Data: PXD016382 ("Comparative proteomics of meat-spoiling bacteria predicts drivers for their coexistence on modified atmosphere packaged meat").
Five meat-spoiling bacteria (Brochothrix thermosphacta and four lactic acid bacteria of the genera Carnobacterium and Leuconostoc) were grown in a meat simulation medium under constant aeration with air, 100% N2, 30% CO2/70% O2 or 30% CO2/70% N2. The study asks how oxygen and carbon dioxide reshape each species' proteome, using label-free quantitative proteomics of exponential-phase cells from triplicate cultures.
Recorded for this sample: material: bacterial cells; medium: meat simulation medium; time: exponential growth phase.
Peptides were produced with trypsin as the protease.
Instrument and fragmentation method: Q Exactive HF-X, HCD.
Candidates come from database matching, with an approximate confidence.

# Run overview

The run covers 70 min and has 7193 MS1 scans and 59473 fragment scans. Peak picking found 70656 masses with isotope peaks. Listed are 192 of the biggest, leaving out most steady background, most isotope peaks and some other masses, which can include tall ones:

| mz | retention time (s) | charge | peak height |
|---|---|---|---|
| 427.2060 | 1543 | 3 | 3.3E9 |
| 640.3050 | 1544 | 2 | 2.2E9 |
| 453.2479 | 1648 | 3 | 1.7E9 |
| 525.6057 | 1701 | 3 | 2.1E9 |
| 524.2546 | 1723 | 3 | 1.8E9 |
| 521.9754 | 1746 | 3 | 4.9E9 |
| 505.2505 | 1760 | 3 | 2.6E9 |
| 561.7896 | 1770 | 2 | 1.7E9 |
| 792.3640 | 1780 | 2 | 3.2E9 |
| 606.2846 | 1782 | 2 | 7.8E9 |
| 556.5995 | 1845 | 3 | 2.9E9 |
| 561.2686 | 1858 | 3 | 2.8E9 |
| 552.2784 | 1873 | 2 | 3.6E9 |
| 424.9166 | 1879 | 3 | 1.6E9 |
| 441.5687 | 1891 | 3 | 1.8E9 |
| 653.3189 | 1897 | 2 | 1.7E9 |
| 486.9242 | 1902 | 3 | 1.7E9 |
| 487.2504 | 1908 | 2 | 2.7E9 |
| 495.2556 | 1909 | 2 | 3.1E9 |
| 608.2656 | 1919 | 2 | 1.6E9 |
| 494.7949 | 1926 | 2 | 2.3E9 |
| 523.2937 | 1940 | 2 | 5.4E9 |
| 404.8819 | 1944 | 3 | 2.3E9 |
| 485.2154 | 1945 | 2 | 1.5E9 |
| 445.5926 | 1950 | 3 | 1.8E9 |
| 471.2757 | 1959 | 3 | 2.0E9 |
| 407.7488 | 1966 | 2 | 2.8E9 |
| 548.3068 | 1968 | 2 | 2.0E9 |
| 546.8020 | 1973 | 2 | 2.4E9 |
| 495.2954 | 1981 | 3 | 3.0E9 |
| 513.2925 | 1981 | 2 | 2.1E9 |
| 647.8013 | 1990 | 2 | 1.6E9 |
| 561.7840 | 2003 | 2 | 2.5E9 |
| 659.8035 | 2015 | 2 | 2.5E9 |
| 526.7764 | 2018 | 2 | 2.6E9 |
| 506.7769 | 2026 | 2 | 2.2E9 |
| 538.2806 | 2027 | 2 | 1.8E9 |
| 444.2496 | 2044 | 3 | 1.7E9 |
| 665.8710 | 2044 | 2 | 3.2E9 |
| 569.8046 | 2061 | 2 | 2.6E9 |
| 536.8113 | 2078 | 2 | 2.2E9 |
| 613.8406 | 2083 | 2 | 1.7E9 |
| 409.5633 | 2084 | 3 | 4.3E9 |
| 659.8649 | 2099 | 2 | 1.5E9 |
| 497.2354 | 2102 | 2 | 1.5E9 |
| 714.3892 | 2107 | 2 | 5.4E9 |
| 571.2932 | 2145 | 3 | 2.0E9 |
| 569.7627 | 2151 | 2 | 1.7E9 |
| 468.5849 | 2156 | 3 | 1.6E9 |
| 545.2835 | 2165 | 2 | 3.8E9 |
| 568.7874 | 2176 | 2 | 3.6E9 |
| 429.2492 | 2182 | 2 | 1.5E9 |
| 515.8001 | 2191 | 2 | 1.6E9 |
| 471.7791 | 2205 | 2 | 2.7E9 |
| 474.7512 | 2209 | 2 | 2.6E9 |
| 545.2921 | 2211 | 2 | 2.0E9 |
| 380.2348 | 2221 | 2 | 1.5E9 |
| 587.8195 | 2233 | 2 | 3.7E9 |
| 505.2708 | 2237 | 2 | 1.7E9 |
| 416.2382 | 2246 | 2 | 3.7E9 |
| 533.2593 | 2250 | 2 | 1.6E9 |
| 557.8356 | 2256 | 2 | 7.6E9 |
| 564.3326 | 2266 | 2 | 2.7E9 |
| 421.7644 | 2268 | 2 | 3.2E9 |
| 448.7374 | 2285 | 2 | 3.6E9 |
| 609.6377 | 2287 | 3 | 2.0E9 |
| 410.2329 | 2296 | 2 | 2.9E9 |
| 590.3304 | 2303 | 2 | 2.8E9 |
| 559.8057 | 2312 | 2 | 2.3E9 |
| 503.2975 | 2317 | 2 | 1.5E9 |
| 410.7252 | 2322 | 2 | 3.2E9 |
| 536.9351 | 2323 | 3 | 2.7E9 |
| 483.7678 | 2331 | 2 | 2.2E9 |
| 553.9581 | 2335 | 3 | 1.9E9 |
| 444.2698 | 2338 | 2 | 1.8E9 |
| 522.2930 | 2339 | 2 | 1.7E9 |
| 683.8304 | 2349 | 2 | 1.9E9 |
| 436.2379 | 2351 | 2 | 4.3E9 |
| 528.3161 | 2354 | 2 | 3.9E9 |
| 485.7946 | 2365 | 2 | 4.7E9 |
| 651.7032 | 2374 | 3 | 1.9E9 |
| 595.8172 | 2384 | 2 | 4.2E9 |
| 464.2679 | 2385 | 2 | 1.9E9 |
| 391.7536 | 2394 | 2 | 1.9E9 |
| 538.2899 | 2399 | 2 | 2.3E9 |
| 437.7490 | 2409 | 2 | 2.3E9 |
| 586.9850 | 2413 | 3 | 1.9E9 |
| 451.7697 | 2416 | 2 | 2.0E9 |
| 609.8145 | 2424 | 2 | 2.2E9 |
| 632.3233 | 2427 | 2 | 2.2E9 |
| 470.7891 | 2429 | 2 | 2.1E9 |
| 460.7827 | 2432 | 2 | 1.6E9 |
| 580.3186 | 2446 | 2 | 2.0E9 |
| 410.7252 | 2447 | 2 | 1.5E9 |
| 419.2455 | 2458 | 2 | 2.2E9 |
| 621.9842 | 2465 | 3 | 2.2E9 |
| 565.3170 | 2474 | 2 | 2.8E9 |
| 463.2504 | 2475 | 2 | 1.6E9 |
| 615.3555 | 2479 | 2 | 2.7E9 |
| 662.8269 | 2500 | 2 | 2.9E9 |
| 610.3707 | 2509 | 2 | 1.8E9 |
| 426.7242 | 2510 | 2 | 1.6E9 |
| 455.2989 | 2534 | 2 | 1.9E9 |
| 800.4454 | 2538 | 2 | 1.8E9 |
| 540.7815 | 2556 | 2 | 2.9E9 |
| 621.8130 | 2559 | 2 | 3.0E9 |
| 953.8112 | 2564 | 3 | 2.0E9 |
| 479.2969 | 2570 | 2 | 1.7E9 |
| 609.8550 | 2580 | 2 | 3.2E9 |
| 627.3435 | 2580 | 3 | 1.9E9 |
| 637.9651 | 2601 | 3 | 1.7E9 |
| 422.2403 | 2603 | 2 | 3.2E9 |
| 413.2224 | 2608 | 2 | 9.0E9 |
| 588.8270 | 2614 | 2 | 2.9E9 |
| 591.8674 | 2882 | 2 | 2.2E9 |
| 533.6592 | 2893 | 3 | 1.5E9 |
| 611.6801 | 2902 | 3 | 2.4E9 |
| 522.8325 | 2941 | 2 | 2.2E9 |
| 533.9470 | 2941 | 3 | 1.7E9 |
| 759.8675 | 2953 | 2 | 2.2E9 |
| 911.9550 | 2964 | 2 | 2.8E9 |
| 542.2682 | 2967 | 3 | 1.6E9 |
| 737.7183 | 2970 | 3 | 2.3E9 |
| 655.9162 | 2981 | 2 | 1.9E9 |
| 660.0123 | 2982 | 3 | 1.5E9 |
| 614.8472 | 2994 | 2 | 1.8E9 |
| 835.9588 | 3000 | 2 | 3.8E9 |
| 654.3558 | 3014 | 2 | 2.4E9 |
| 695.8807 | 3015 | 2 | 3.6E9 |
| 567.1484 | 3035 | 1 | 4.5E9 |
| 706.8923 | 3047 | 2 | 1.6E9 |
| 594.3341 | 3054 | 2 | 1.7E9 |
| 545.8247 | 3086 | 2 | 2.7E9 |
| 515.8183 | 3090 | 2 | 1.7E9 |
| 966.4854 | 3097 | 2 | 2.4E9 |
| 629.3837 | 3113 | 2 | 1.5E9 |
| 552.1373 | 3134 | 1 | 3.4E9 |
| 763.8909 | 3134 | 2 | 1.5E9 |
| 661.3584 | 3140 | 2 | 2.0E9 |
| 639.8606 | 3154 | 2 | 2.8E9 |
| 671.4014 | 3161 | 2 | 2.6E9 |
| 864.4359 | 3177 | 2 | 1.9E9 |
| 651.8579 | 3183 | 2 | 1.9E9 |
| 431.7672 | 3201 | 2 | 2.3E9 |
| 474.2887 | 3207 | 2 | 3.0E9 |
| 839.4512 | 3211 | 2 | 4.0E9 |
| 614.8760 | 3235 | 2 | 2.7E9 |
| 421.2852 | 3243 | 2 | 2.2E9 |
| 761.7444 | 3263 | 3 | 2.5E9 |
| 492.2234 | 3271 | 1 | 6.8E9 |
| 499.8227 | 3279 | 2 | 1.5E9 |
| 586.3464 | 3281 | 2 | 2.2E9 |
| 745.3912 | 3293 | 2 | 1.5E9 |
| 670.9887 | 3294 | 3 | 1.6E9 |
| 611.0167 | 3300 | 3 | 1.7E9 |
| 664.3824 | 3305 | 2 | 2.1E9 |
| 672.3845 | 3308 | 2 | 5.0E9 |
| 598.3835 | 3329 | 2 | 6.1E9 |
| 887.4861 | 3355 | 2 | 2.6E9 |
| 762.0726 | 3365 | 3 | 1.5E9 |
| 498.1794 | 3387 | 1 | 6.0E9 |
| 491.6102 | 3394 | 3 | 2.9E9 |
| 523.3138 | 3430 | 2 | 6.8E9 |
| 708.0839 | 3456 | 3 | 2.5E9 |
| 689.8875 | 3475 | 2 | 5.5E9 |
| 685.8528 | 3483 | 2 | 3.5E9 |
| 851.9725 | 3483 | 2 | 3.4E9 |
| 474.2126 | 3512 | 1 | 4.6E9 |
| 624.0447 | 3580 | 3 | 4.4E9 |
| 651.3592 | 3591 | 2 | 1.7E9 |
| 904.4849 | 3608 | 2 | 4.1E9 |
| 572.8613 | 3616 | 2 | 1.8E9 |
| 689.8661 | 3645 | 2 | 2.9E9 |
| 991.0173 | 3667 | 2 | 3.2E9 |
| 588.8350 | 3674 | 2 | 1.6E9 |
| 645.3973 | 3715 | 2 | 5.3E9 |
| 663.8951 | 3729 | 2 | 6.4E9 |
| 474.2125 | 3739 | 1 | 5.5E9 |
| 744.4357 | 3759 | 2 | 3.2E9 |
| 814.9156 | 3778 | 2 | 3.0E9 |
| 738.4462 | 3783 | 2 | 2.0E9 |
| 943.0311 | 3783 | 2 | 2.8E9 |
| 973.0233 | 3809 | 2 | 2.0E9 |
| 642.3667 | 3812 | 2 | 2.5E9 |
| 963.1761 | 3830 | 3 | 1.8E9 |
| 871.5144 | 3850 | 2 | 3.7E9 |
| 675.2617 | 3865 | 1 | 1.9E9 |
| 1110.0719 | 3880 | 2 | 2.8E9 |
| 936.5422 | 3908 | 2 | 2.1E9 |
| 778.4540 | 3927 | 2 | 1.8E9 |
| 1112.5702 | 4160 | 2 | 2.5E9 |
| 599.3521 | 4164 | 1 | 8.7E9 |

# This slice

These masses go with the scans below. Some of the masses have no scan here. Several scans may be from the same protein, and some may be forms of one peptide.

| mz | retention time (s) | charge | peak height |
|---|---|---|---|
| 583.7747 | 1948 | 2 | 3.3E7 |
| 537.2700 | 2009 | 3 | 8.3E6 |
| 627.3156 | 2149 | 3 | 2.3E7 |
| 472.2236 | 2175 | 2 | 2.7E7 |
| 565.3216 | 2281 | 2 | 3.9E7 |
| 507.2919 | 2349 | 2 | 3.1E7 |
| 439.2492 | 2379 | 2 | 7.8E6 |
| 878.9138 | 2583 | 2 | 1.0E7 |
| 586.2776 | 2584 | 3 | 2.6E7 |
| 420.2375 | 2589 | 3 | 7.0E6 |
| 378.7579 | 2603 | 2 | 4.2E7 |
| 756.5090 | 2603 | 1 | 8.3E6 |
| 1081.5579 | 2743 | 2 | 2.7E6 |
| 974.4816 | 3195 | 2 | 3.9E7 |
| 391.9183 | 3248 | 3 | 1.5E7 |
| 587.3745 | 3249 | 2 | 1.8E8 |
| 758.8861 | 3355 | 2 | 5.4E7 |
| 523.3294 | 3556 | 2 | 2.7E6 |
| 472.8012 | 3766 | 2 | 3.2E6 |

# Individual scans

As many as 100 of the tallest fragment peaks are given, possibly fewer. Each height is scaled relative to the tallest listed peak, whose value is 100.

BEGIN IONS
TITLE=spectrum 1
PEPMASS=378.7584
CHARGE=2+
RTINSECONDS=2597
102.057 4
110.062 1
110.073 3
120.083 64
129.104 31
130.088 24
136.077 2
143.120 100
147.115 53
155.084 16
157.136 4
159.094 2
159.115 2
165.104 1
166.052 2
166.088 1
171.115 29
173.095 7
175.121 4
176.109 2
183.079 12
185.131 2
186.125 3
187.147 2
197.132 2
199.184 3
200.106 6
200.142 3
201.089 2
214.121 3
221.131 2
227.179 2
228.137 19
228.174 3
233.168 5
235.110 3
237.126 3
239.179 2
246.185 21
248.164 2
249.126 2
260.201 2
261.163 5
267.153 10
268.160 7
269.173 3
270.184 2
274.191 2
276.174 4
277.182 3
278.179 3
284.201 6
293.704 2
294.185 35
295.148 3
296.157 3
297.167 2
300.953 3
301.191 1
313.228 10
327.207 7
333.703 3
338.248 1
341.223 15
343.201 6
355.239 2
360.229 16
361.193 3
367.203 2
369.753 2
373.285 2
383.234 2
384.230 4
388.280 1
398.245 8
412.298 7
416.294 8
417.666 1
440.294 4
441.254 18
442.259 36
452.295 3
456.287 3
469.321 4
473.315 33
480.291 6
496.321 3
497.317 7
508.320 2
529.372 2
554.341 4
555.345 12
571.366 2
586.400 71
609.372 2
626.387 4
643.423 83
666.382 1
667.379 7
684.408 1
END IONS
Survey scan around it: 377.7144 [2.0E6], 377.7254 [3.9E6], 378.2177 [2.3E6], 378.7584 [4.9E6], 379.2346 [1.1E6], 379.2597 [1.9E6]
Labelled peaks: 147.115 is y1, 246.185 is y2, 416.294 is y4, 586.400 is y6, 293.704 is y6++, 171.115 is b2, 228.137 is b3, 341.223 is b4, 398.245 is b5, 129.104 is y1-H2O, 130.088 is y1-NH3, 228.174 is y2-H2O, 143.120 is a2, 200.142 is a3, 313.228 is a4, 369.753 is precursor-H2O++, 270.184 is int(GIV), 284.201 is int(IGL)
Top candidate: GIGLGIVK
Estimated confidence: near certain
Also possible: none

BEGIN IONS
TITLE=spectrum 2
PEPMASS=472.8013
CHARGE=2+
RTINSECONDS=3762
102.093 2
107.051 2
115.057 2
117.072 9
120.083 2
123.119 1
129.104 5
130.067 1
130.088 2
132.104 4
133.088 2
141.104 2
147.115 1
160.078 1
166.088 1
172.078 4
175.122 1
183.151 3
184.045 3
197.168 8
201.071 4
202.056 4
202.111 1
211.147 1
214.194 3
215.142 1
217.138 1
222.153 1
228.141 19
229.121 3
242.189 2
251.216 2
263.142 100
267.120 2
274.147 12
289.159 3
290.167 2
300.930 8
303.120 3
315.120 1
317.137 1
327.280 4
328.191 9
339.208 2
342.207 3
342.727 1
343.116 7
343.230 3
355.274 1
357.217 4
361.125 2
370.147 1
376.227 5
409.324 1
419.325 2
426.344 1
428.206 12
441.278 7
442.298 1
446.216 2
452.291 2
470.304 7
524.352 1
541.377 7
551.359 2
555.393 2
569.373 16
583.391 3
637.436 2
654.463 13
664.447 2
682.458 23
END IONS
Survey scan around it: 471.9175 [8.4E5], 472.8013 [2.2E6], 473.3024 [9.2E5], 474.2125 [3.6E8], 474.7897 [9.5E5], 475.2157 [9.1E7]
Labelled peaks: 166.088 is y1, 263.142 is y2, 376.227 is y3, 242.189 is b2, 357.217 is b3, 470.304 is b4, 569.373 is b5, 682.458 is b6, 339.208 is b3-H2O, 452.291 is b4-H2O, 551.359 is b5-H2O, 664.447 is b6-H2O, 214.194 is a2, 541.377 is a5, 654.463 is a6, 183.151 is int(LP-CO), 211.147 is int(LP), 229.121 is int(ID), 328.191 is int(DLV), 342.207 is int(IDL), 441.278 is int(IDLV), 120.083 is Imm-F
Top candidate: KIDLVLPF
Estimated confidence: near certain
Also possible: none

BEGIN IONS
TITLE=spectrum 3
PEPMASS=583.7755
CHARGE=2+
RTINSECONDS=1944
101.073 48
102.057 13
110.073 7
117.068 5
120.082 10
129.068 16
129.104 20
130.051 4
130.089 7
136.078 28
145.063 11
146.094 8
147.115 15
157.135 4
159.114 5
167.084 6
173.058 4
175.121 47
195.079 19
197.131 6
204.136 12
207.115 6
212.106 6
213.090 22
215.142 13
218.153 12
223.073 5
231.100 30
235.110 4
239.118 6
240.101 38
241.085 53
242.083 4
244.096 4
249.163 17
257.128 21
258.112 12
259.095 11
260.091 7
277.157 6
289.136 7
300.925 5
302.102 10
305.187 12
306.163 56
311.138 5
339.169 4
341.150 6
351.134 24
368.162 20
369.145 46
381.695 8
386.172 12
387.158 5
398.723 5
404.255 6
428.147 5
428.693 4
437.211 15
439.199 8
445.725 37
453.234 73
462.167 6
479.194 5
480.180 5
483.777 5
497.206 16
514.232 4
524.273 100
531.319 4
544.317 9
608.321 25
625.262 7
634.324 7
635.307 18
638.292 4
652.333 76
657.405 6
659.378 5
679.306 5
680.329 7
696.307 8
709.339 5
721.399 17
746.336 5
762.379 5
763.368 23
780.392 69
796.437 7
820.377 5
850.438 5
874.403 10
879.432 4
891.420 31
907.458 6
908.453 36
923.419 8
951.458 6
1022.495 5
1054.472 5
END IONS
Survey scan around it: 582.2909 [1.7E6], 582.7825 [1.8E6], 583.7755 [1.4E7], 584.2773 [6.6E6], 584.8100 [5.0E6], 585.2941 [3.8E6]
Labelled peaks: 175.121 is y1, 306.163 is y2, 453.234 is y3, 524.273 is y4, 652.333 is y5, 780.392 is y6, 908.453 is y7, 259.095 is b2, 387.158 is b3, 289.136 is y2-NH3, 635.307 is y5-NH3, 763.368 is y6-NH3, 891.420 is y7-NH3, 241.085 is b2-H2O, 369.145 is b3-H2O, 497.206 is b4-H2O, 625.262 is b5-H2O, 696.307 is b6-H2O, 102.057 is a1, 231.100 is a2, 240.101 is int(EQ-H2O), 257.128 is int(QQ), 258.112 is int(EQ), 368.162 is int(EQQ-H2O), 386.172 is int(EQQ), 514.232 is int(EQQQ), 101.073 is Imm-Q, 120.082 is Imm-F
Top candidate: EEQQQAFMR
Estimated confidence: near certain
Also possible: none

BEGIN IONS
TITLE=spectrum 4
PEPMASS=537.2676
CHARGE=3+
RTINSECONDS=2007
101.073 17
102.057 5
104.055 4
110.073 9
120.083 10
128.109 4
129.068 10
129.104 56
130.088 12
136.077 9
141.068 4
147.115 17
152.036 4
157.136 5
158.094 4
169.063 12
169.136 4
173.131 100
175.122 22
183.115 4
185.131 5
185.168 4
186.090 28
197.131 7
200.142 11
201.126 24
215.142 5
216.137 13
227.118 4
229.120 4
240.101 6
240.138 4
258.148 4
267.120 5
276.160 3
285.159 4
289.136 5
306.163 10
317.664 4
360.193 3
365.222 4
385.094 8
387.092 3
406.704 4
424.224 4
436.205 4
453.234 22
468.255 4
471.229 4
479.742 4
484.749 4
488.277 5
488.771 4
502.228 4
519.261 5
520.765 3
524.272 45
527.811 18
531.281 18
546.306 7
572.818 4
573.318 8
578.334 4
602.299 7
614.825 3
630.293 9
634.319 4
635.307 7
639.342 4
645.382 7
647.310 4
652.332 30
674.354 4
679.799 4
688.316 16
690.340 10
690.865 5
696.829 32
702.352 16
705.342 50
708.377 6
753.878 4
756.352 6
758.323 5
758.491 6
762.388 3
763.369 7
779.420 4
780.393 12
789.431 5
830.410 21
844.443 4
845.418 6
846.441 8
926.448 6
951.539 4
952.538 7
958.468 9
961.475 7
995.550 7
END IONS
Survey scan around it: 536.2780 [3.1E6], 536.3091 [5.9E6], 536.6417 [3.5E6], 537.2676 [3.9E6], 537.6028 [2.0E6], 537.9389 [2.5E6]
Relative to scan 3, the neutral mass is about 443.24 Da heavier. Recurring here: that scan's y1, y2, y3, y4, y5 and y6. Moved by the same mass: scan 3's b2 to 702.352 (b6 here), b3 to 830.410 (b7 here).
Labelled peaks: 175.122 is y1, 306.163 is y2, 453.234 is y3, 227.118 is y3++, 524.272 is y4, 652.332 is y5, 780.393 is y6, 705.342 is y11++, 201.126 is b2, 702.352 is b6, 830.410 is b7, 958.468 is b8, 479.742 is b8++, 158.094 is y1-NH3, 289.136 is y2-NH3, 436.205 is y3-NH3, 635.307 is y5-NH3, 763.369 is y6-NH3, 696.829 is y11-NH3++, 183.115 is b2-H2O, 406.704 is b7-H2O++, 471.229 is b8-NH3++, 173.131 is a2, 674.354 is a6, 502.228 is int(SREE), 101.073 is Imm-Q, 102.057 is Imm-E, 104.055 is Imm-M, 120.083 is Imm-F
Top candidate: SLSREEQQQAFMR
Estimated confidence: very likely
Also possible: none

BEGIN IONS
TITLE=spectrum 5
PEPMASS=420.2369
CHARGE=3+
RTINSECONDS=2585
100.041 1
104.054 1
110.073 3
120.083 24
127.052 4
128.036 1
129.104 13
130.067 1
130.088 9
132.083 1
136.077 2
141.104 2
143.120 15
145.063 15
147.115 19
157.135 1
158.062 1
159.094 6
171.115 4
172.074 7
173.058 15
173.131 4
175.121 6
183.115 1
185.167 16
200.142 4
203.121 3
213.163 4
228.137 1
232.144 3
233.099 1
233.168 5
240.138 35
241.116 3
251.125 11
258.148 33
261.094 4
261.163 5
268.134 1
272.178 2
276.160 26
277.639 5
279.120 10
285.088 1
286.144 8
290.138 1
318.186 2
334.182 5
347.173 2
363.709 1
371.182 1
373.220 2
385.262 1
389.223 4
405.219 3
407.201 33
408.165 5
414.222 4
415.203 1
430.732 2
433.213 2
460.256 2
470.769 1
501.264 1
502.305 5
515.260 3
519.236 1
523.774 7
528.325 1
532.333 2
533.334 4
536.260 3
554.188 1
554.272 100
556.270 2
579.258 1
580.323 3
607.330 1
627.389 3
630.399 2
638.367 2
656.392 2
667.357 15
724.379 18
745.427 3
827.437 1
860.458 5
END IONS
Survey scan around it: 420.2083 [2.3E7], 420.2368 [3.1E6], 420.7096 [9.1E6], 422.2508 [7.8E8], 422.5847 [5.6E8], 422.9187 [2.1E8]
Labelled peaks: 175.121 is y1, 389.223 is y3, 502.305 is y4, 630.399 is y5, 745.427 is y6, 373.220 is y6++, 860.458 is y7, 430.732 is y7++, 523.774 is y8++, 213.163 is b2, 515.260 is y8-NH3++, 185.167 is a2, 159.094 is Imm-W
Top candidate: VLWDDKIVDR
Estimated confidence: very likely
Also possible: none

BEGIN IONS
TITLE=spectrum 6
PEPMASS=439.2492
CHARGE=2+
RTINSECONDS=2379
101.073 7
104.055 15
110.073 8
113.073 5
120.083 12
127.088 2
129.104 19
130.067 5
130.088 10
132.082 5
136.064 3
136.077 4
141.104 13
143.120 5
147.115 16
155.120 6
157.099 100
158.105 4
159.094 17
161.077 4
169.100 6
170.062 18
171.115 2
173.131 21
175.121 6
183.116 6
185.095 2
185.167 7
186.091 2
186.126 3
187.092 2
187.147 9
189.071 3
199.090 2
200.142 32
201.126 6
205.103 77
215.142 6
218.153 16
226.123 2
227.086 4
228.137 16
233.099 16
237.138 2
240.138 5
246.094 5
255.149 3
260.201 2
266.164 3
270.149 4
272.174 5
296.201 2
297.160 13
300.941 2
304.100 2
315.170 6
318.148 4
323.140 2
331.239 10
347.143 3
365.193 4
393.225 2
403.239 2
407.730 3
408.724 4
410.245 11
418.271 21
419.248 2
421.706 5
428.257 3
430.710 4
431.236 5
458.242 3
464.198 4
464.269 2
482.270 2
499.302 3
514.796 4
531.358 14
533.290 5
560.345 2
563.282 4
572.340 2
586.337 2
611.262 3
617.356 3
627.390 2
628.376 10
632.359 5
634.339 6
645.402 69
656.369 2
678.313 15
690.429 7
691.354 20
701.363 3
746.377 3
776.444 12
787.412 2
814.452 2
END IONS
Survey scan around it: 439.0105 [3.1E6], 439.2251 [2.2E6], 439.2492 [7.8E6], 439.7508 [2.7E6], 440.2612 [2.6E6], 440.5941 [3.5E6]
Labelled peaks: 147.115 is y1, 218.153 is y2, 331.239 is y3, 418.271 is y4, 531.358 is y5, 645.402 is y6, 776.444 is y7, 233.099 is b2, 347.143 is b3, 129.104 is y1-H2O, 130.088 is y1-NH3, 200.142 is y2-H2O, 201.126 is y2-NH3, 627.390 is y6-H2O, 628.376 is y6-NH3, 205.103 is a2, 297.160 is int(NLS-H2O), 315.170 is int(NLS), 428.257 is int(NLSL), 104.055 is Imm-M
Top candidate: TMNLSLAK
Estimated confidence: near certain
Also possible: none

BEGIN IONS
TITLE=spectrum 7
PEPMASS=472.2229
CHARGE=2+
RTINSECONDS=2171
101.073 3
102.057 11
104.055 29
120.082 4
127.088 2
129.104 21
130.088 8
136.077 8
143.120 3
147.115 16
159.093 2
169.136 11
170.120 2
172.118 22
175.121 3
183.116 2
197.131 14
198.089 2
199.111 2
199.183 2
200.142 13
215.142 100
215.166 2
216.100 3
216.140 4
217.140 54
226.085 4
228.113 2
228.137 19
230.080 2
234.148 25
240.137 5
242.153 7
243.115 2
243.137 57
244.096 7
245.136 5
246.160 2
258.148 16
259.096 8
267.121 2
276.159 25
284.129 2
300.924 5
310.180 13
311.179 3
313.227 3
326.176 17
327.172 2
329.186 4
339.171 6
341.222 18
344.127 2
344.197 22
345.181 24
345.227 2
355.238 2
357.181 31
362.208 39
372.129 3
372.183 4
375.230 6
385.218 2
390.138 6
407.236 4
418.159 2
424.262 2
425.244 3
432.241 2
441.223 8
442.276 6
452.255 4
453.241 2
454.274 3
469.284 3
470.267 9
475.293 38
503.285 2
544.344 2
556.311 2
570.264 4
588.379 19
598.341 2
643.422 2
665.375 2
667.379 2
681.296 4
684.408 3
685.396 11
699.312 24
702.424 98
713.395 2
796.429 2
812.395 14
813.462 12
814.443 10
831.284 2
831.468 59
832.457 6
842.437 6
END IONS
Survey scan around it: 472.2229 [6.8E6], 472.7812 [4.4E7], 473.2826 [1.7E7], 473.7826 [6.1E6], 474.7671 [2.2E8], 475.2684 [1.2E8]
Labelled peaks: 147.115 is y1, 310.180 is y2, 441.223 is y3, 570.264 is y4, 699.312 is y5, 812.395 is y6, 245.136 is b2, 129.104 is y1-H2O, 130.088 is y1-NH3, 681.296 is y5-H2O, 217.140 is a2, 102.057 is Imm-E, 104.055 is Imm-M, 136.077 is Imm-Y
Top candidate: MIEEMYK
Estimated confidence: near certain
Also possible: none

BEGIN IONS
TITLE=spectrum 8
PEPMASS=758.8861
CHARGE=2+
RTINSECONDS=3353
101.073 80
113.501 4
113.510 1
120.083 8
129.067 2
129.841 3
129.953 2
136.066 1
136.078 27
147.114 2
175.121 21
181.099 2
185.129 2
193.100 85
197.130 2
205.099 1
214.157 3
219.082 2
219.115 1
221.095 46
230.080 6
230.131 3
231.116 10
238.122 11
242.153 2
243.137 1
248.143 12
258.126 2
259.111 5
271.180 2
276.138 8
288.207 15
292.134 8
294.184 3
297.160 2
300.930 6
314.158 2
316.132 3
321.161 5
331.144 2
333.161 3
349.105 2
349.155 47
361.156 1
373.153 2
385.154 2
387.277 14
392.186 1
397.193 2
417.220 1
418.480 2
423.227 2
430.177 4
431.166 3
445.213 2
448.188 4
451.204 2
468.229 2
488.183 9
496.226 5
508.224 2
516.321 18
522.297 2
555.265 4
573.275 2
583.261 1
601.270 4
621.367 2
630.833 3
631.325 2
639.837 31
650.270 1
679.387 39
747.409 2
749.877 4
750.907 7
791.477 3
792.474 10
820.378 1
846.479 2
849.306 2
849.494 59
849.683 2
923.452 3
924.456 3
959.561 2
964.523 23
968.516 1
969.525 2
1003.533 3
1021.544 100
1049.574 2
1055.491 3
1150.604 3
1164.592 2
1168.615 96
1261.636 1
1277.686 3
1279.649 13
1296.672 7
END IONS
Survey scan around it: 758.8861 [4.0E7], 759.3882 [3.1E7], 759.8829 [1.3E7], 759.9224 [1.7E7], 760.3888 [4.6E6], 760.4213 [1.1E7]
Labelled peaks: 175.121 is y1, 288.207 is y2, 387.277 is y3, 516.321 is y4, 679.387 is y5, 792.474 is y6, 849.494 is y7, 964.523 is y8, 1021.544 is y9, 1168.615 is y10, 1296.672 is y11, 221.095 is b2, 349.155 is b3, 496.226 is b4, 271.180 is y2-NH3, 1003.533 is y9-H2O, 1150.604 is y10-H2O, 1279.649 is y11-NH3, 639.837 is y11-H2O++, 331.144 is b3-H2O, 650.270 is b6-H2O, 820.378 is b8-H2O, 193.100 is a2, 321.161 is a3, 468.229 is a4, 749.877 is precursor-H2O++, 205.099 is int(FG), 230.080 is int(GDG), 248.143 is int(QF-CO), 276.138 is int(QF), 292.134 is int(YQ), 333.161 is int(QFG), 392.186 is int(YEV), 448.188 is int(QFGD), 101.073 is Imm-Q, 120.083 is Imm-F, 136.078 is Imm-Y
Top candidate: GYQFGDGLYEVIR
Estimated confidence: near certain
Also possible: none

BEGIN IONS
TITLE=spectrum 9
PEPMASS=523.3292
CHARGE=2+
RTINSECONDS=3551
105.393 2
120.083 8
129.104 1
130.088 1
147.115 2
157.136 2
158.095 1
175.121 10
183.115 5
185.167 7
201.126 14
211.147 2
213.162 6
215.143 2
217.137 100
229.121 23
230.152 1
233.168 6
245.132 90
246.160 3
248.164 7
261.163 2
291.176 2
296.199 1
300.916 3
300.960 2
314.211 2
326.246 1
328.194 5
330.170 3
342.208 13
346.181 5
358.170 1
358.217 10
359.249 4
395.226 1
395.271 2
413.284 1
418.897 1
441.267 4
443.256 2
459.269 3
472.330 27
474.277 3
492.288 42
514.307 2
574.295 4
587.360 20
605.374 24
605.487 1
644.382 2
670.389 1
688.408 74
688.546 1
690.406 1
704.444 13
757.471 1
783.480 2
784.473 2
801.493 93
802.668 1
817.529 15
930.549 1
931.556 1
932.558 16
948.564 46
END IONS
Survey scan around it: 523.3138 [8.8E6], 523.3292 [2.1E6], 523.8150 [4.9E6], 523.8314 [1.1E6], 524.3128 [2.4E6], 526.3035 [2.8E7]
Labelled peaks: 147.115 is y1, 248.164 is y2, 492.288 is y4, 605.374 is y5, 704.444 is y6, 817.529 is y7, 932.558 is y8, 229.121 is b2, 342.208 is b3, 129.104 is y1-H2O, 130.088 is y1-NH3, 230.152 is y2-H2O, 474.277 is y4-H2O, 587.360 is y5-H2O, 201.126 is a2, 314.211 is a3, 326.246 is int(LVL), 328.194 is int(DLV), 346.181 is int(PFT), 120.083 is Imm-F
Top candidate: IDLVLPFTK
Estimated confidence: very likely
Also possible: none
Looks chimeric with: PFITDILAR (2+), giving 175.121 is y1, 245.132 is b2, 246.160 is y2, 358.217 is b3, 459.269 is b4, 472.330 is y4, 574.295 is b5, 688.408 is y6, 801.493 is y7, 948.564 is y8

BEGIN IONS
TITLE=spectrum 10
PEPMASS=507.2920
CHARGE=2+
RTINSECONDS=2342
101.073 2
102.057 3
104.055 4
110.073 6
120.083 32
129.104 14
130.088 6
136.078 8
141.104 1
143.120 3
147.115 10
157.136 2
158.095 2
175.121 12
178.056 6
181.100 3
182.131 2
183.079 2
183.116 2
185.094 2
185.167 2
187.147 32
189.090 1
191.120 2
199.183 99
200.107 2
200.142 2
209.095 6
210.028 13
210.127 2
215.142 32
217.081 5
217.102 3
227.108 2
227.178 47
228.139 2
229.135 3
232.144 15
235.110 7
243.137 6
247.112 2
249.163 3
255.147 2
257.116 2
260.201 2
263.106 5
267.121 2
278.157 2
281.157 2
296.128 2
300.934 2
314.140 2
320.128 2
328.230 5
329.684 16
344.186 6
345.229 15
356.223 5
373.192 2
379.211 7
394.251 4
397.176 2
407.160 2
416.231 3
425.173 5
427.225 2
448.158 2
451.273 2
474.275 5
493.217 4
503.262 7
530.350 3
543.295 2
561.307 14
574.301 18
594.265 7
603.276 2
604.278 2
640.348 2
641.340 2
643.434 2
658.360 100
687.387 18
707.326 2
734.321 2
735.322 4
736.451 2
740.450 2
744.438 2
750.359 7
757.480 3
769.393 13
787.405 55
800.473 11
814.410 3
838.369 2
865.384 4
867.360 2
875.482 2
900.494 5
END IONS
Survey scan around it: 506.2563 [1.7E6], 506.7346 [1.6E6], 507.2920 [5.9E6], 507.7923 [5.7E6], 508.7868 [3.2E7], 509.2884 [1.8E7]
Labelled peaks: 175.121 is y1, 232.144 is y2, 345.229 is y3, 474.275 is y4, 561.307 is y5, 281.157 is y5++, 658.360 is y6, 329.684 is y6++, 787.405 is y7, 900.494 is y8, 227.178 is b2, 356.223 is b3, 158.095 is y1-NH3, 543.295 is y5-H2O, 640.348 is y6-H2O, 641.340 is y6-NH3, 769.393 is y7-H2O, 199.183 is a2, 328.230 is a3, 185.094 is int(PS), 209.095 is int(EP-H2O), 215.142 is int(IE-CO), 227.108 is int(EP), 243.137 is int(IE), 296.128 is int(EPS-H2O), 314.140 is int(EPS), 427.225 is int(IEPS), 102.057 is Imm-E
Top candidate: LIEPSEIGR
Estimated confidence: near certain
Also possible: none

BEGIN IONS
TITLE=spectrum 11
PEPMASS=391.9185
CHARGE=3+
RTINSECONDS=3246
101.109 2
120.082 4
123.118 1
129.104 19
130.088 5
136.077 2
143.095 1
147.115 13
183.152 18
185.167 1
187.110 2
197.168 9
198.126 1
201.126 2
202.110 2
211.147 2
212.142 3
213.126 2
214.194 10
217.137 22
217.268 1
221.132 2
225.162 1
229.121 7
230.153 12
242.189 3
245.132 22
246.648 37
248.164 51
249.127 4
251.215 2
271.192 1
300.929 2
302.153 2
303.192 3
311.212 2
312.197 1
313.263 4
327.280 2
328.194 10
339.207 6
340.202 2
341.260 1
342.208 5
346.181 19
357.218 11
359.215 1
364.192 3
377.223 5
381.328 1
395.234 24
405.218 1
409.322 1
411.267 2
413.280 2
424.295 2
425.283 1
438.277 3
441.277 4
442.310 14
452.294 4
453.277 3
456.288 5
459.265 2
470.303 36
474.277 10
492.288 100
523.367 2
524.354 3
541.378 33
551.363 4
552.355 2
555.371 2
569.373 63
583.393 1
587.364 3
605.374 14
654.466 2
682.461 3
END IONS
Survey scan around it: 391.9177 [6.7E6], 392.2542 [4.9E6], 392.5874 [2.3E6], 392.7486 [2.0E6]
Relative to scan 9, the neutral mass is about 128.09 Da heavier. Recurring here: that scan's y1, y2, y4 and y5. Moved by the same mass: that scan's b2 to 357.218 (b3 here), b3 to 470.303 (b4 here).
Labelled peaks: 147.115 is y1, 248.164 is y2, 395.234 is y3, 492.288 is y4, 246.648 is y4++, 605.374 is y5, 303.192 is y5++, 242.189 is b2, 357.218 is b3, 470.303 is b4, 569.373 is b5, 682.461 is b6, 129.104 is y1-H2O, 130.088 is y1-NH3, 230.153 is y2-H2O, 377.223 is y3-H2O, 474.277 is y4-H2O, 587.364 is y5-H2O, 225.162 is b2-NH3, 339.207 is b3-H2O, 452.294 is b4-H2O, 453.277 is b4-NH3, 551.363 is b5-H2O, 101.109 is a1, 214.194 is a2, 442.310 is a4, 541.378 is a5, 654.466 is a6, 183.152 is int(LP-CO), 201.126 is int(ID-CO), 211.147 is int(LP), 217.137 is int(PF-CO), 221.132 is int(FT-CO), 229.121 is int(ID), 245.132 is int(PF), 249.127 is int(FT), 328.194 is int(DLV), 342.208 is int(IDL), 346.181 is int(PFT), 441.277 is int(IDLV), 459.265 is int(LPFT), 120.082 is Imm-F
Top candidate: KIDLVLPFTK
Estimated confidence: near certain
Also possible: none

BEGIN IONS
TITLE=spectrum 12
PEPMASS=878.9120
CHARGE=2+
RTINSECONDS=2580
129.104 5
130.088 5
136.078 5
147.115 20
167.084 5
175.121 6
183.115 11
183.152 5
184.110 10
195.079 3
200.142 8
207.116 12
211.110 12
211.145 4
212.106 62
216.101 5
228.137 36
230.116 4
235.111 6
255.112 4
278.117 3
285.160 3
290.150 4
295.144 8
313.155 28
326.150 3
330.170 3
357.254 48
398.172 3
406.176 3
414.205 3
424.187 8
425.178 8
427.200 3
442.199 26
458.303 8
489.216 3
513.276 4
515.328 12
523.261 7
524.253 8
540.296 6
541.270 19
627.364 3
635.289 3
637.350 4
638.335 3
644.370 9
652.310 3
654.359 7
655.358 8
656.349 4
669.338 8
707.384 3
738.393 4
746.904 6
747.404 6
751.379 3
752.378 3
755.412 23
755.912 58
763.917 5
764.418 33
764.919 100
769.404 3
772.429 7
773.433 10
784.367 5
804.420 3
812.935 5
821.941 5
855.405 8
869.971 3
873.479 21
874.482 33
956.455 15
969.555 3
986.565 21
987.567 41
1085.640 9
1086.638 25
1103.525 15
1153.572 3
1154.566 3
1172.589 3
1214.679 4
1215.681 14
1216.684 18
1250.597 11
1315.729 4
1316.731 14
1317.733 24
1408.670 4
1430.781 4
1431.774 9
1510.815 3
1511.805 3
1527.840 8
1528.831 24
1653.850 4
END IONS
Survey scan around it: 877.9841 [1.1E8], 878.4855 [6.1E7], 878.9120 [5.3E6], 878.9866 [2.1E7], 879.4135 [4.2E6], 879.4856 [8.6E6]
Labelled peaks: 175.121 is y1, 290.150 is y2, 540.296 is y4, 669.338 is y5, 784.367 is y6, 855.405 is y7, 956.455 is y8, 1103.525 is y9, 1250.597 is y10, 1408.670 is y12, 235.111 is b2, 406.176 is b4, 652.310 is y5-NH3, 489.216 is b5-H2O, 207.116 is a2, 136.078 is Imm-Y
Top candidate: AYNGTFFTADEHIDR
Estimated confidence: very likely
Also possible: none
Looks chimeric with: INPNTEVLTQEGTPIK (2+), giving 147.115 is y1, 228.137 is b2, 357.254 is y3, 458.303 is y4, 515.328 is y5, 644.370 is y6, 772.429 is y7, 873.479 is y8, 986.565 is y9, 1085.640 is y10, 1214.679 is y11, 1315.729 is y12

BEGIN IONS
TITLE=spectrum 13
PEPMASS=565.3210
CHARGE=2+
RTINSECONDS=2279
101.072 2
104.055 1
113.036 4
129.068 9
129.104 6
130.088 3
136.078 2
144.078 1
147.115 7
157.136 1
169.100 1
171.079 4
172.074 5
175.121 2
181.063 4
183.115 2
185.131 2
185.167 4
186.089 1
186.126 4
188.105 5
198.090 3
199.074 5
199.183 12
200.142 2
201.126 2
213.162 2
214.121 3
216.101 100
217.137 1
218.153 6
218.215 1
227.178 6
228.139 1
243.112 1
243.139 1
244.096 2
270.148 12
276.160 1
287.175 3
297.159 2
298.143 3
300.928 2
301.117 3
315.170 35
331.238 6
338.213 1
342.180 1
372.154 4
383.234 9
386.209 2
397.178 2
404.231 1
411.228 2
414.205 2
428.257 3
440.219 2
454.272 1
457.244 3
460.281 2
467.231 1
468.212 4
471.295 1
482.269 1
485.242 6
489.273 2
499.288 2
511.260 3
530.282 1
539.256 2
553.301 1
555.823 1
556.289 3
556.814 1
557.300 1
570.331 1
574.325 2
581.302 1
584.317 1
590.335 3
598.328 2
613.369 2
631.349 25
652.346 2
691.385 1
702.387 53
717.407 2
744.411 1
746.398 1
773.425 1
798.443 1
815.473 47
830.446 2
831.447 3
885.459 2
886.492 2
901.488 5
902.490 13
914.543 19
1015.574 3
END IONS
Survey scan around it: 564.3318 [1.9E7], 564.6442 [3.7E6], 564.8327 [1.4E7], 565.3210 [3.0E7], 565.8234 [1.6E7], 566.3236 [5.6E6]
Labelled peaks: 147.115 is y1, 218.153 is y2, 331.238 is y3, 460.281 is y4, 574.325 is y5, 631.349 is y6, 702.387 is y7, 815.473 is y8, 914.543 is y9, 216.101 is b2, 315.170 is b3, 428.257 is b4, 129.104 is y1-H2O, 130.088 is y1-NH3, 200.142 is y2-H2O, 201.126 is y2-NH3, 557.300 is y5-NH3, 798.443 is y8-NH3, 198.090 is b2-H2O, 199.074 is b2-NH3, 297.159 is b3-H2O, 298.143 is b3-NH3, 411.228 is b4-NH3, 482.269 is b5-NH3, 652.346 is b7-H2O, 188.105 is a2, 287.175 is a3, 556.814 is precursor-NH3++, 101.072 is int(AG-CO), 129.068 is int(AG), 144.078 is int(GN-CO), 157.136 is int(LA-CO), 172.074 is int(GN), 185.131 is int(LA), 185.167 is int(VL-CO), 186.126 is int(NV-CO), 213.162 is int(VL), 214.121 is int(NV), 243.112 is int(AGN), 243.139 is int(EL), 244.096 is int(NE), 301.117 is int(GNE), 372.154 is int(AGNE), 414.205 is int(GNEL)
Top candidate: TNVLAGNELAK
Estimated confidence: near certain
Also possible: none

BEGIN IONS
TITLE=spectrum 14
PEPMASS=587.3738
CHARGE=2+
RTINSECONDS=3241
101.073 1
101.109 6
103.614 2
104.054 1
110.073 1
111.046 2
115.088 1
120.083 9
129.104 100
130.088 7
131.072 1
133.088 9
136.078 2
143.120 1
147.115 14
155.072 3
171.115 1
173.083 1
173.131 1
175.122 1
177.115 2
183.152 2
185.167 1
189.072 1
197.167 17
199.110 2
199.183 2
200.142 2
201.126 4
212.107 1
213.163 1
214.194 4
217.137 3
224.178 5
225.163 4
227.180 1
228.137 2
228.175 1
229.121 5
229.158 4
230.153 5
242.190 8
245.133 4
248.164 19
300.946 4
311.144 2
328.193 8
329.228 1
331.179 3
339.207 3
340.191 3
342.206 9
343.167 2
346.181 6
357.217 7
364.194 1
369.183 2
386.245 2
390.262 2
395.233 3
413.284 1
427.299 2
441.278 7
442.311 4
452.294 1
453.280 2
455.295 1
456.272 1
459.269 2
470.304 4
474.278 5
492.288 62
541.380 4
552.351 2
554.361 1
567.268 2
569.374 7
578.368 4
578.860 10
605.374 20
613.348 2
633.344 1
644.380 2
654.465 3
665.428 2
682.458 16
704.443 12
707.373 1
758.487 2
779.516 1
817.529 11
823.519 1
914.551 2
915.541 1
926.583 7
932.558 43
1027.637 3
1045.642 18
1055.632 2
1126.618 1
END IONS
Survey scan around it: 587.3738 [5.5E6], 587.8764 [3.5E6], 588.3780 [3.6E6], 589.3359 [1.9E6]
The same neutral mass as scan 11, in a different charge state and at about the same time. Shared peaks include scan 11's b4, b5, b6, y1, y2, y3, y4 and y5.
Labelled peaks: 147.115 is y1, 248.164 is y2, 395.233 is y3, 492.288 is y4, 605.374 is y5, 704.443 is y6, 817.529 is y7, 932.558 is y8, 1045.642 is y9, 242.190 is b2, 357.217 is b3, 470.304 is b4, 569.374 is b5, 682.458 is b6, 779.516 is b7, 390.262 is b7++, 926.583 is b8, 1027.637 is b9, 129.104 is y1-H2O, 130.088 is y1-NH3, 230.153 is y2-H2O, 474.278 is y4-H2O, 914.551 is y8-H2O, 224.178 is b2-H2O, 225.163 is b2-NH3, 339.207 is b3-H2O, 340.191 is b3-NH3, 452.294 is b4-H2O, 453.280 is b4-NH3, 552.351 is b5-NH3, 665.428 is b6-NH3, 101.109 is a1, 214.194 is a2, 442.311 is a4, 541.380 is a5, 654.465 is a6, 578.368 is precursor-H2O++, 578.860 is precursor-NH3++, 185.167 is int(LV-CO), 201.126 is int(ID-CO), 213.163 is int(LV), 217.137 is int(PF-CO), 229.121 is int(ID), 245.133 is int(PF), 328.193 is int(DLV), 342.206 is int(IDL), 346.181 is int(PFT), 441.278 is int(IDLV), 459.269 is int(LPFT), 120.083 is Imm-F
Top candidate: KIDLVLPFTK
Estimated confidence: near certain
Also possible: none

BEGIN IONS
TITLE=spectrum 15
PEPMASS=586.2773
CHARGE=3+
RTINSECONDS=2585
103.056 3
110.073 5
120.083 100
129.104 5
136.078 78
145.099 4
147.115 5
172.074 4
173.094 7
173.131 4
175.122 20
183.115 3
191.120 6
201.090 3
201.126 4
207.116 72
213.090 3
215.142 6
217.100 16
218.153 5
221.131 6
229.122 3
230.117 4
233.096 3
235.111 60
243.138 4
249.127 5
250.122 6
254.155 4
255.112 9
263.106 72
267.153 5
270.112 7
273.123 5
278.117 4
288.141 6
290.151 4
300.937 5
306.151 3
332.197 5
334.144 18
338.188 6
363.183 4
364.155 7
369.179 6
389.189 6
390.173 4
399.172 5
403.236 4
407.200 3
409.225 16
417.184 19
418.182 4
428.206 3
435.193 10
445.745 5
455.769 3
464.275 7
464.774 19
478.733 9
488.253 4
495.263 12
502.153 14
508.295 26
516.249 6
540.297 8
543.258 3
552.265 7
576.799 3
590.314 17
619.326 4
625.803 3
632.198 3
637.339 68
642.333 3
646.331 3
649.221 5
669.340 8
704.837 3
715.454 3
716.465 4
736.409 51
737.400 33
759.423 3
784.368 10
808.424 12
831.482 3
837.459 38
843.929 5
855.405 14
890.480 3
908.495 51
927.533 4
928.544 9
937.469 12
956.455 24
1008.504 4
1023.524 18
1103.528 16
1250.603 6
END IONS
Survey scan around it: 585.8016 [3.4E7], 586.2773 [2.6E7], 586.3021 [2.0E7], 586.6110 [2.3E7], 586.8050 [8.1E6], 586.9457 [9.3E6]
The same neutral mass as scan 12, at another charge and at about the same time. Recurring here: scan 12's y2, y4, y5, y6, y7, y8, y9 and y10.
Labelled peaks: 175.122 is y1, 290.151 is y2, 403.236 is y3, 540.297 is y4, 669.340 is y5, 784.368 is y6, 855.405 is y7, 428.206 is y7++, 956.455 is y8, 478.733 is y8++, 1103.528 is y9, 552.265 is y9++, 1250.603 is y10, 625.803 is y10++, 704.837 is y12++, 235.111 is b2, 273.123 is y2-NH3, 543.258 is y9-H2O++, 217.100 is b2-H2O, 207.116 is a2, 288.141 is int(GTF-H2O), 306.151 is int(GTF), 110.073 is Imm-H, 120.083 is Imm-F, 136.078 is Imm-Y
Top candidate: AYNGTFFTADEHIDR
Estimated confidence: near certain
Also possible: none
Looks chimeric with: FDATVEVAYR (2+), giving 263.106 is b2, 334.144 is b3, 338.188 is y2, 409.225 is y3, 435.193 is b4, 508.295 is y4, 637.339 is y5, 736.409 is y6, 837.459 is y7, 908.495 is y8, 1023.524 is y9

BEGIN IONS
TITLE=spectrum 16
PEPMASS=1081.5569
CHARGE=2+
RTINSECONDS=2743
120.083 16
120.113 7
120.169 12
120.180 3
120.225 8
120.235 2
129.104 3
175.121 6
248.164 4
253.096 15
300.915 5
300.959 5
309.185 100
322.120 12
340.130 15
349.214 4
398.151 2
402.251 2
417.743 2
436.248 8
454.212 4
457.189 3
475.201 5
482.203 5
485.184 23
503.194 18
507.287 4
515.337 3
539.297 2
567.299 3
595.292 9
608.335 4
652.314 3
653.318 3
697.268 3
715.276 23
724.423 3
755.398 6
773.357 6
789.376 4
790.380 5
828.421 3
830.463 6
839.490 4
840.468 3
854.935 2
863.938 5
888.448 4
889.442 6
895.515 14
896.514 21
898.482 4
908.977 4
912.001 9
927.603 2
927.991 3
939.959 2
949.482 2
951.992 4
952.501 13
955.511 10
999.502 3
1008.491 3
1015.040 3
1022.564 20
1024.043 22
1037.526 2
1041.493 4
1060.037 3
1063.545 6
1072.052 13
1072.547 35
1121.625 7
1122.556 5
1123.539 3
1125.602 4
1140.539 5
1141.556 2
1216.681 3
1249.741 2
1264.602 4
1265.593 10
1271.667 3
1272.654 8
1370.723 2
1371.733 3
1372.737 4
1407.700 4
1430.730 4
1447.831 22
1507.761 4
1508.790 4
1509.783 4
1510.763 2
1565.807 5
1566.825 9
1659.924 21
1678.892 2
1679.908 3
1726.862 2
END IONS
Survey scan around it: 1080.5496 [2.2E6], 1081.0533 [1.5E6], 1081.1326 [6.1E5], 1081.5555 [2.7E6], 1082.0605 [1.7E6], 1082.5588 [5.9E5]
Labelled peaks: 248.164 is y2, 349.214 is y3, 436.248 is y4, 507.287 is y5, 608.335 is y6, 755.398 is y7, 1022.564 is y10, 1121.625 is y11, 1249.741 is y12, 1447.831 is y14, 724.423 is y14++, 1659.924 is y16, 830.463 is y16++, 912.001 is y17++, 955.511 is y18++, 1024.043 is y19++, 253.096 is b2, 340.130 is b3, 503.194 is b4, 715.276 is b6, 1041.493 is b9, 1140.539 is b10, 1407.700 is b13, 828.421 is b15++, 1726.862 is b16, 863.938 is b16++, 1008.491 is b19++, 129.104 is y1-H2O, 1015.040 is y19-H2O++, 322.120 is b3-H2O, 485.184 is b4-H2O, 697.268 is b6-H2O, 854.935 is b16-H2O++, 999.502 is b19-H2O++, 475.201 is a4, 1072.547 is precursor-H2O++, 120.083 is Imm-F
Top candidate: DHSYPDPTKVPAVFTASTTK
Estimated confidence: near certain
Also possible: none
Looks chimeric with: AADSHLGHVFNDGPPELGGLR (2+), giving 175.121 is y1, 402.251 is y4, 482.203 is b5, 515.337 is y5, 595.292 is b6, 652.314 is b7, 789.376 is b8, 888.448 is b9, 895.515 is y9, 1370.723 is y13

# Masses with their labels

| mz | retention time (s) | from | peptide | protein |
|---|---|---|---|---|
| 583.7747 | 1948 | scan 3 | EEQQQAFMR | Oxidoreductase (A0A7Z8CZ35) |
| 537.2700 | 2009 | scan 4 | SLSREEQQQAFMR | Oxidoreductase (A0A7Z8CZ35) |
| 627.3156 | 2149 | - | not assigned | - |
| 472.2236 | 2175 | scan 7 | MIEEMYK | Oxidoreductase (A0A7Z8CZ35) |
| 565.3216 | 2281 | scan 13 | TNVLAGNELAK | Oxidoreductase (A0A7Z8CZ35) |
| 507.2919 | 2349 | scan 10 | LIEPSEIGR | Oxidoreductase (A0A7Z8CZ35) |
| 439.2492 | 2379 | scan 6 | TMNLSLAK | Oxidoreductase (A0A7Z8CZ35) |
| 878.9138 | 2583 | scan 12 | AYNGTFFTADEHIDR | dat |
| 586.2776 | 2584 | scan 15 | AYNGTFFTADEHIDR | dat |
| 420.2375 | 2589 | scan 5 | VLWDDKIVDR | dat |
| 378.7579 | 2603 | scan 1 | GIGLGIVK | Oxidoreductase (A0A7Z8CZ35) |
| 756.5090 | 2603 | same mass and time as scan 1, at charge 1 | GIGLGIVK | Oxidoreductase (A0A7Z8CZ35) |
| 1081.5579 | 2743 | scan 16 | DHSYPDPTKVPAVFTASTTK | dat |
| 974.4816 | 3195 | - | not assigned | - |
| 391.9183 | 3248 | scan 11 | KIDLVLPFTK | dat |
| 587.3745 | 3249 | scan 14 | KIDLVLPFTK | dat |
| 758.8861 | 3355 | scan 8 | GYQFGDGLYEVIR | dat |
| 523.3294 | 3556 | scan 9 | IDLVLPFTK | dat |
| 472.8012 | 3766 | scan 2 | KIDLVLPF | dat |

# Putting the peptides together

- Scans 1, 3, 4, 6, 7, 10 and 13: 7 peptides of Oxidoreductase (CKN69_07875, A0A7Z8CZ35). These scans cover residues 18-25, 112-122, 159-166, 195-201, 204-216 and 227-235 of its 264 residues.
- Scans 2, 5, 8, 9, 11, 12, 14, 15 and 16: 7 peptides of D-alanine aminotransferase (dat, A0A7Z8CYZ4). These scans cover residues 3-12, 23-50, 57-66 and 100-119 of its 286 residues.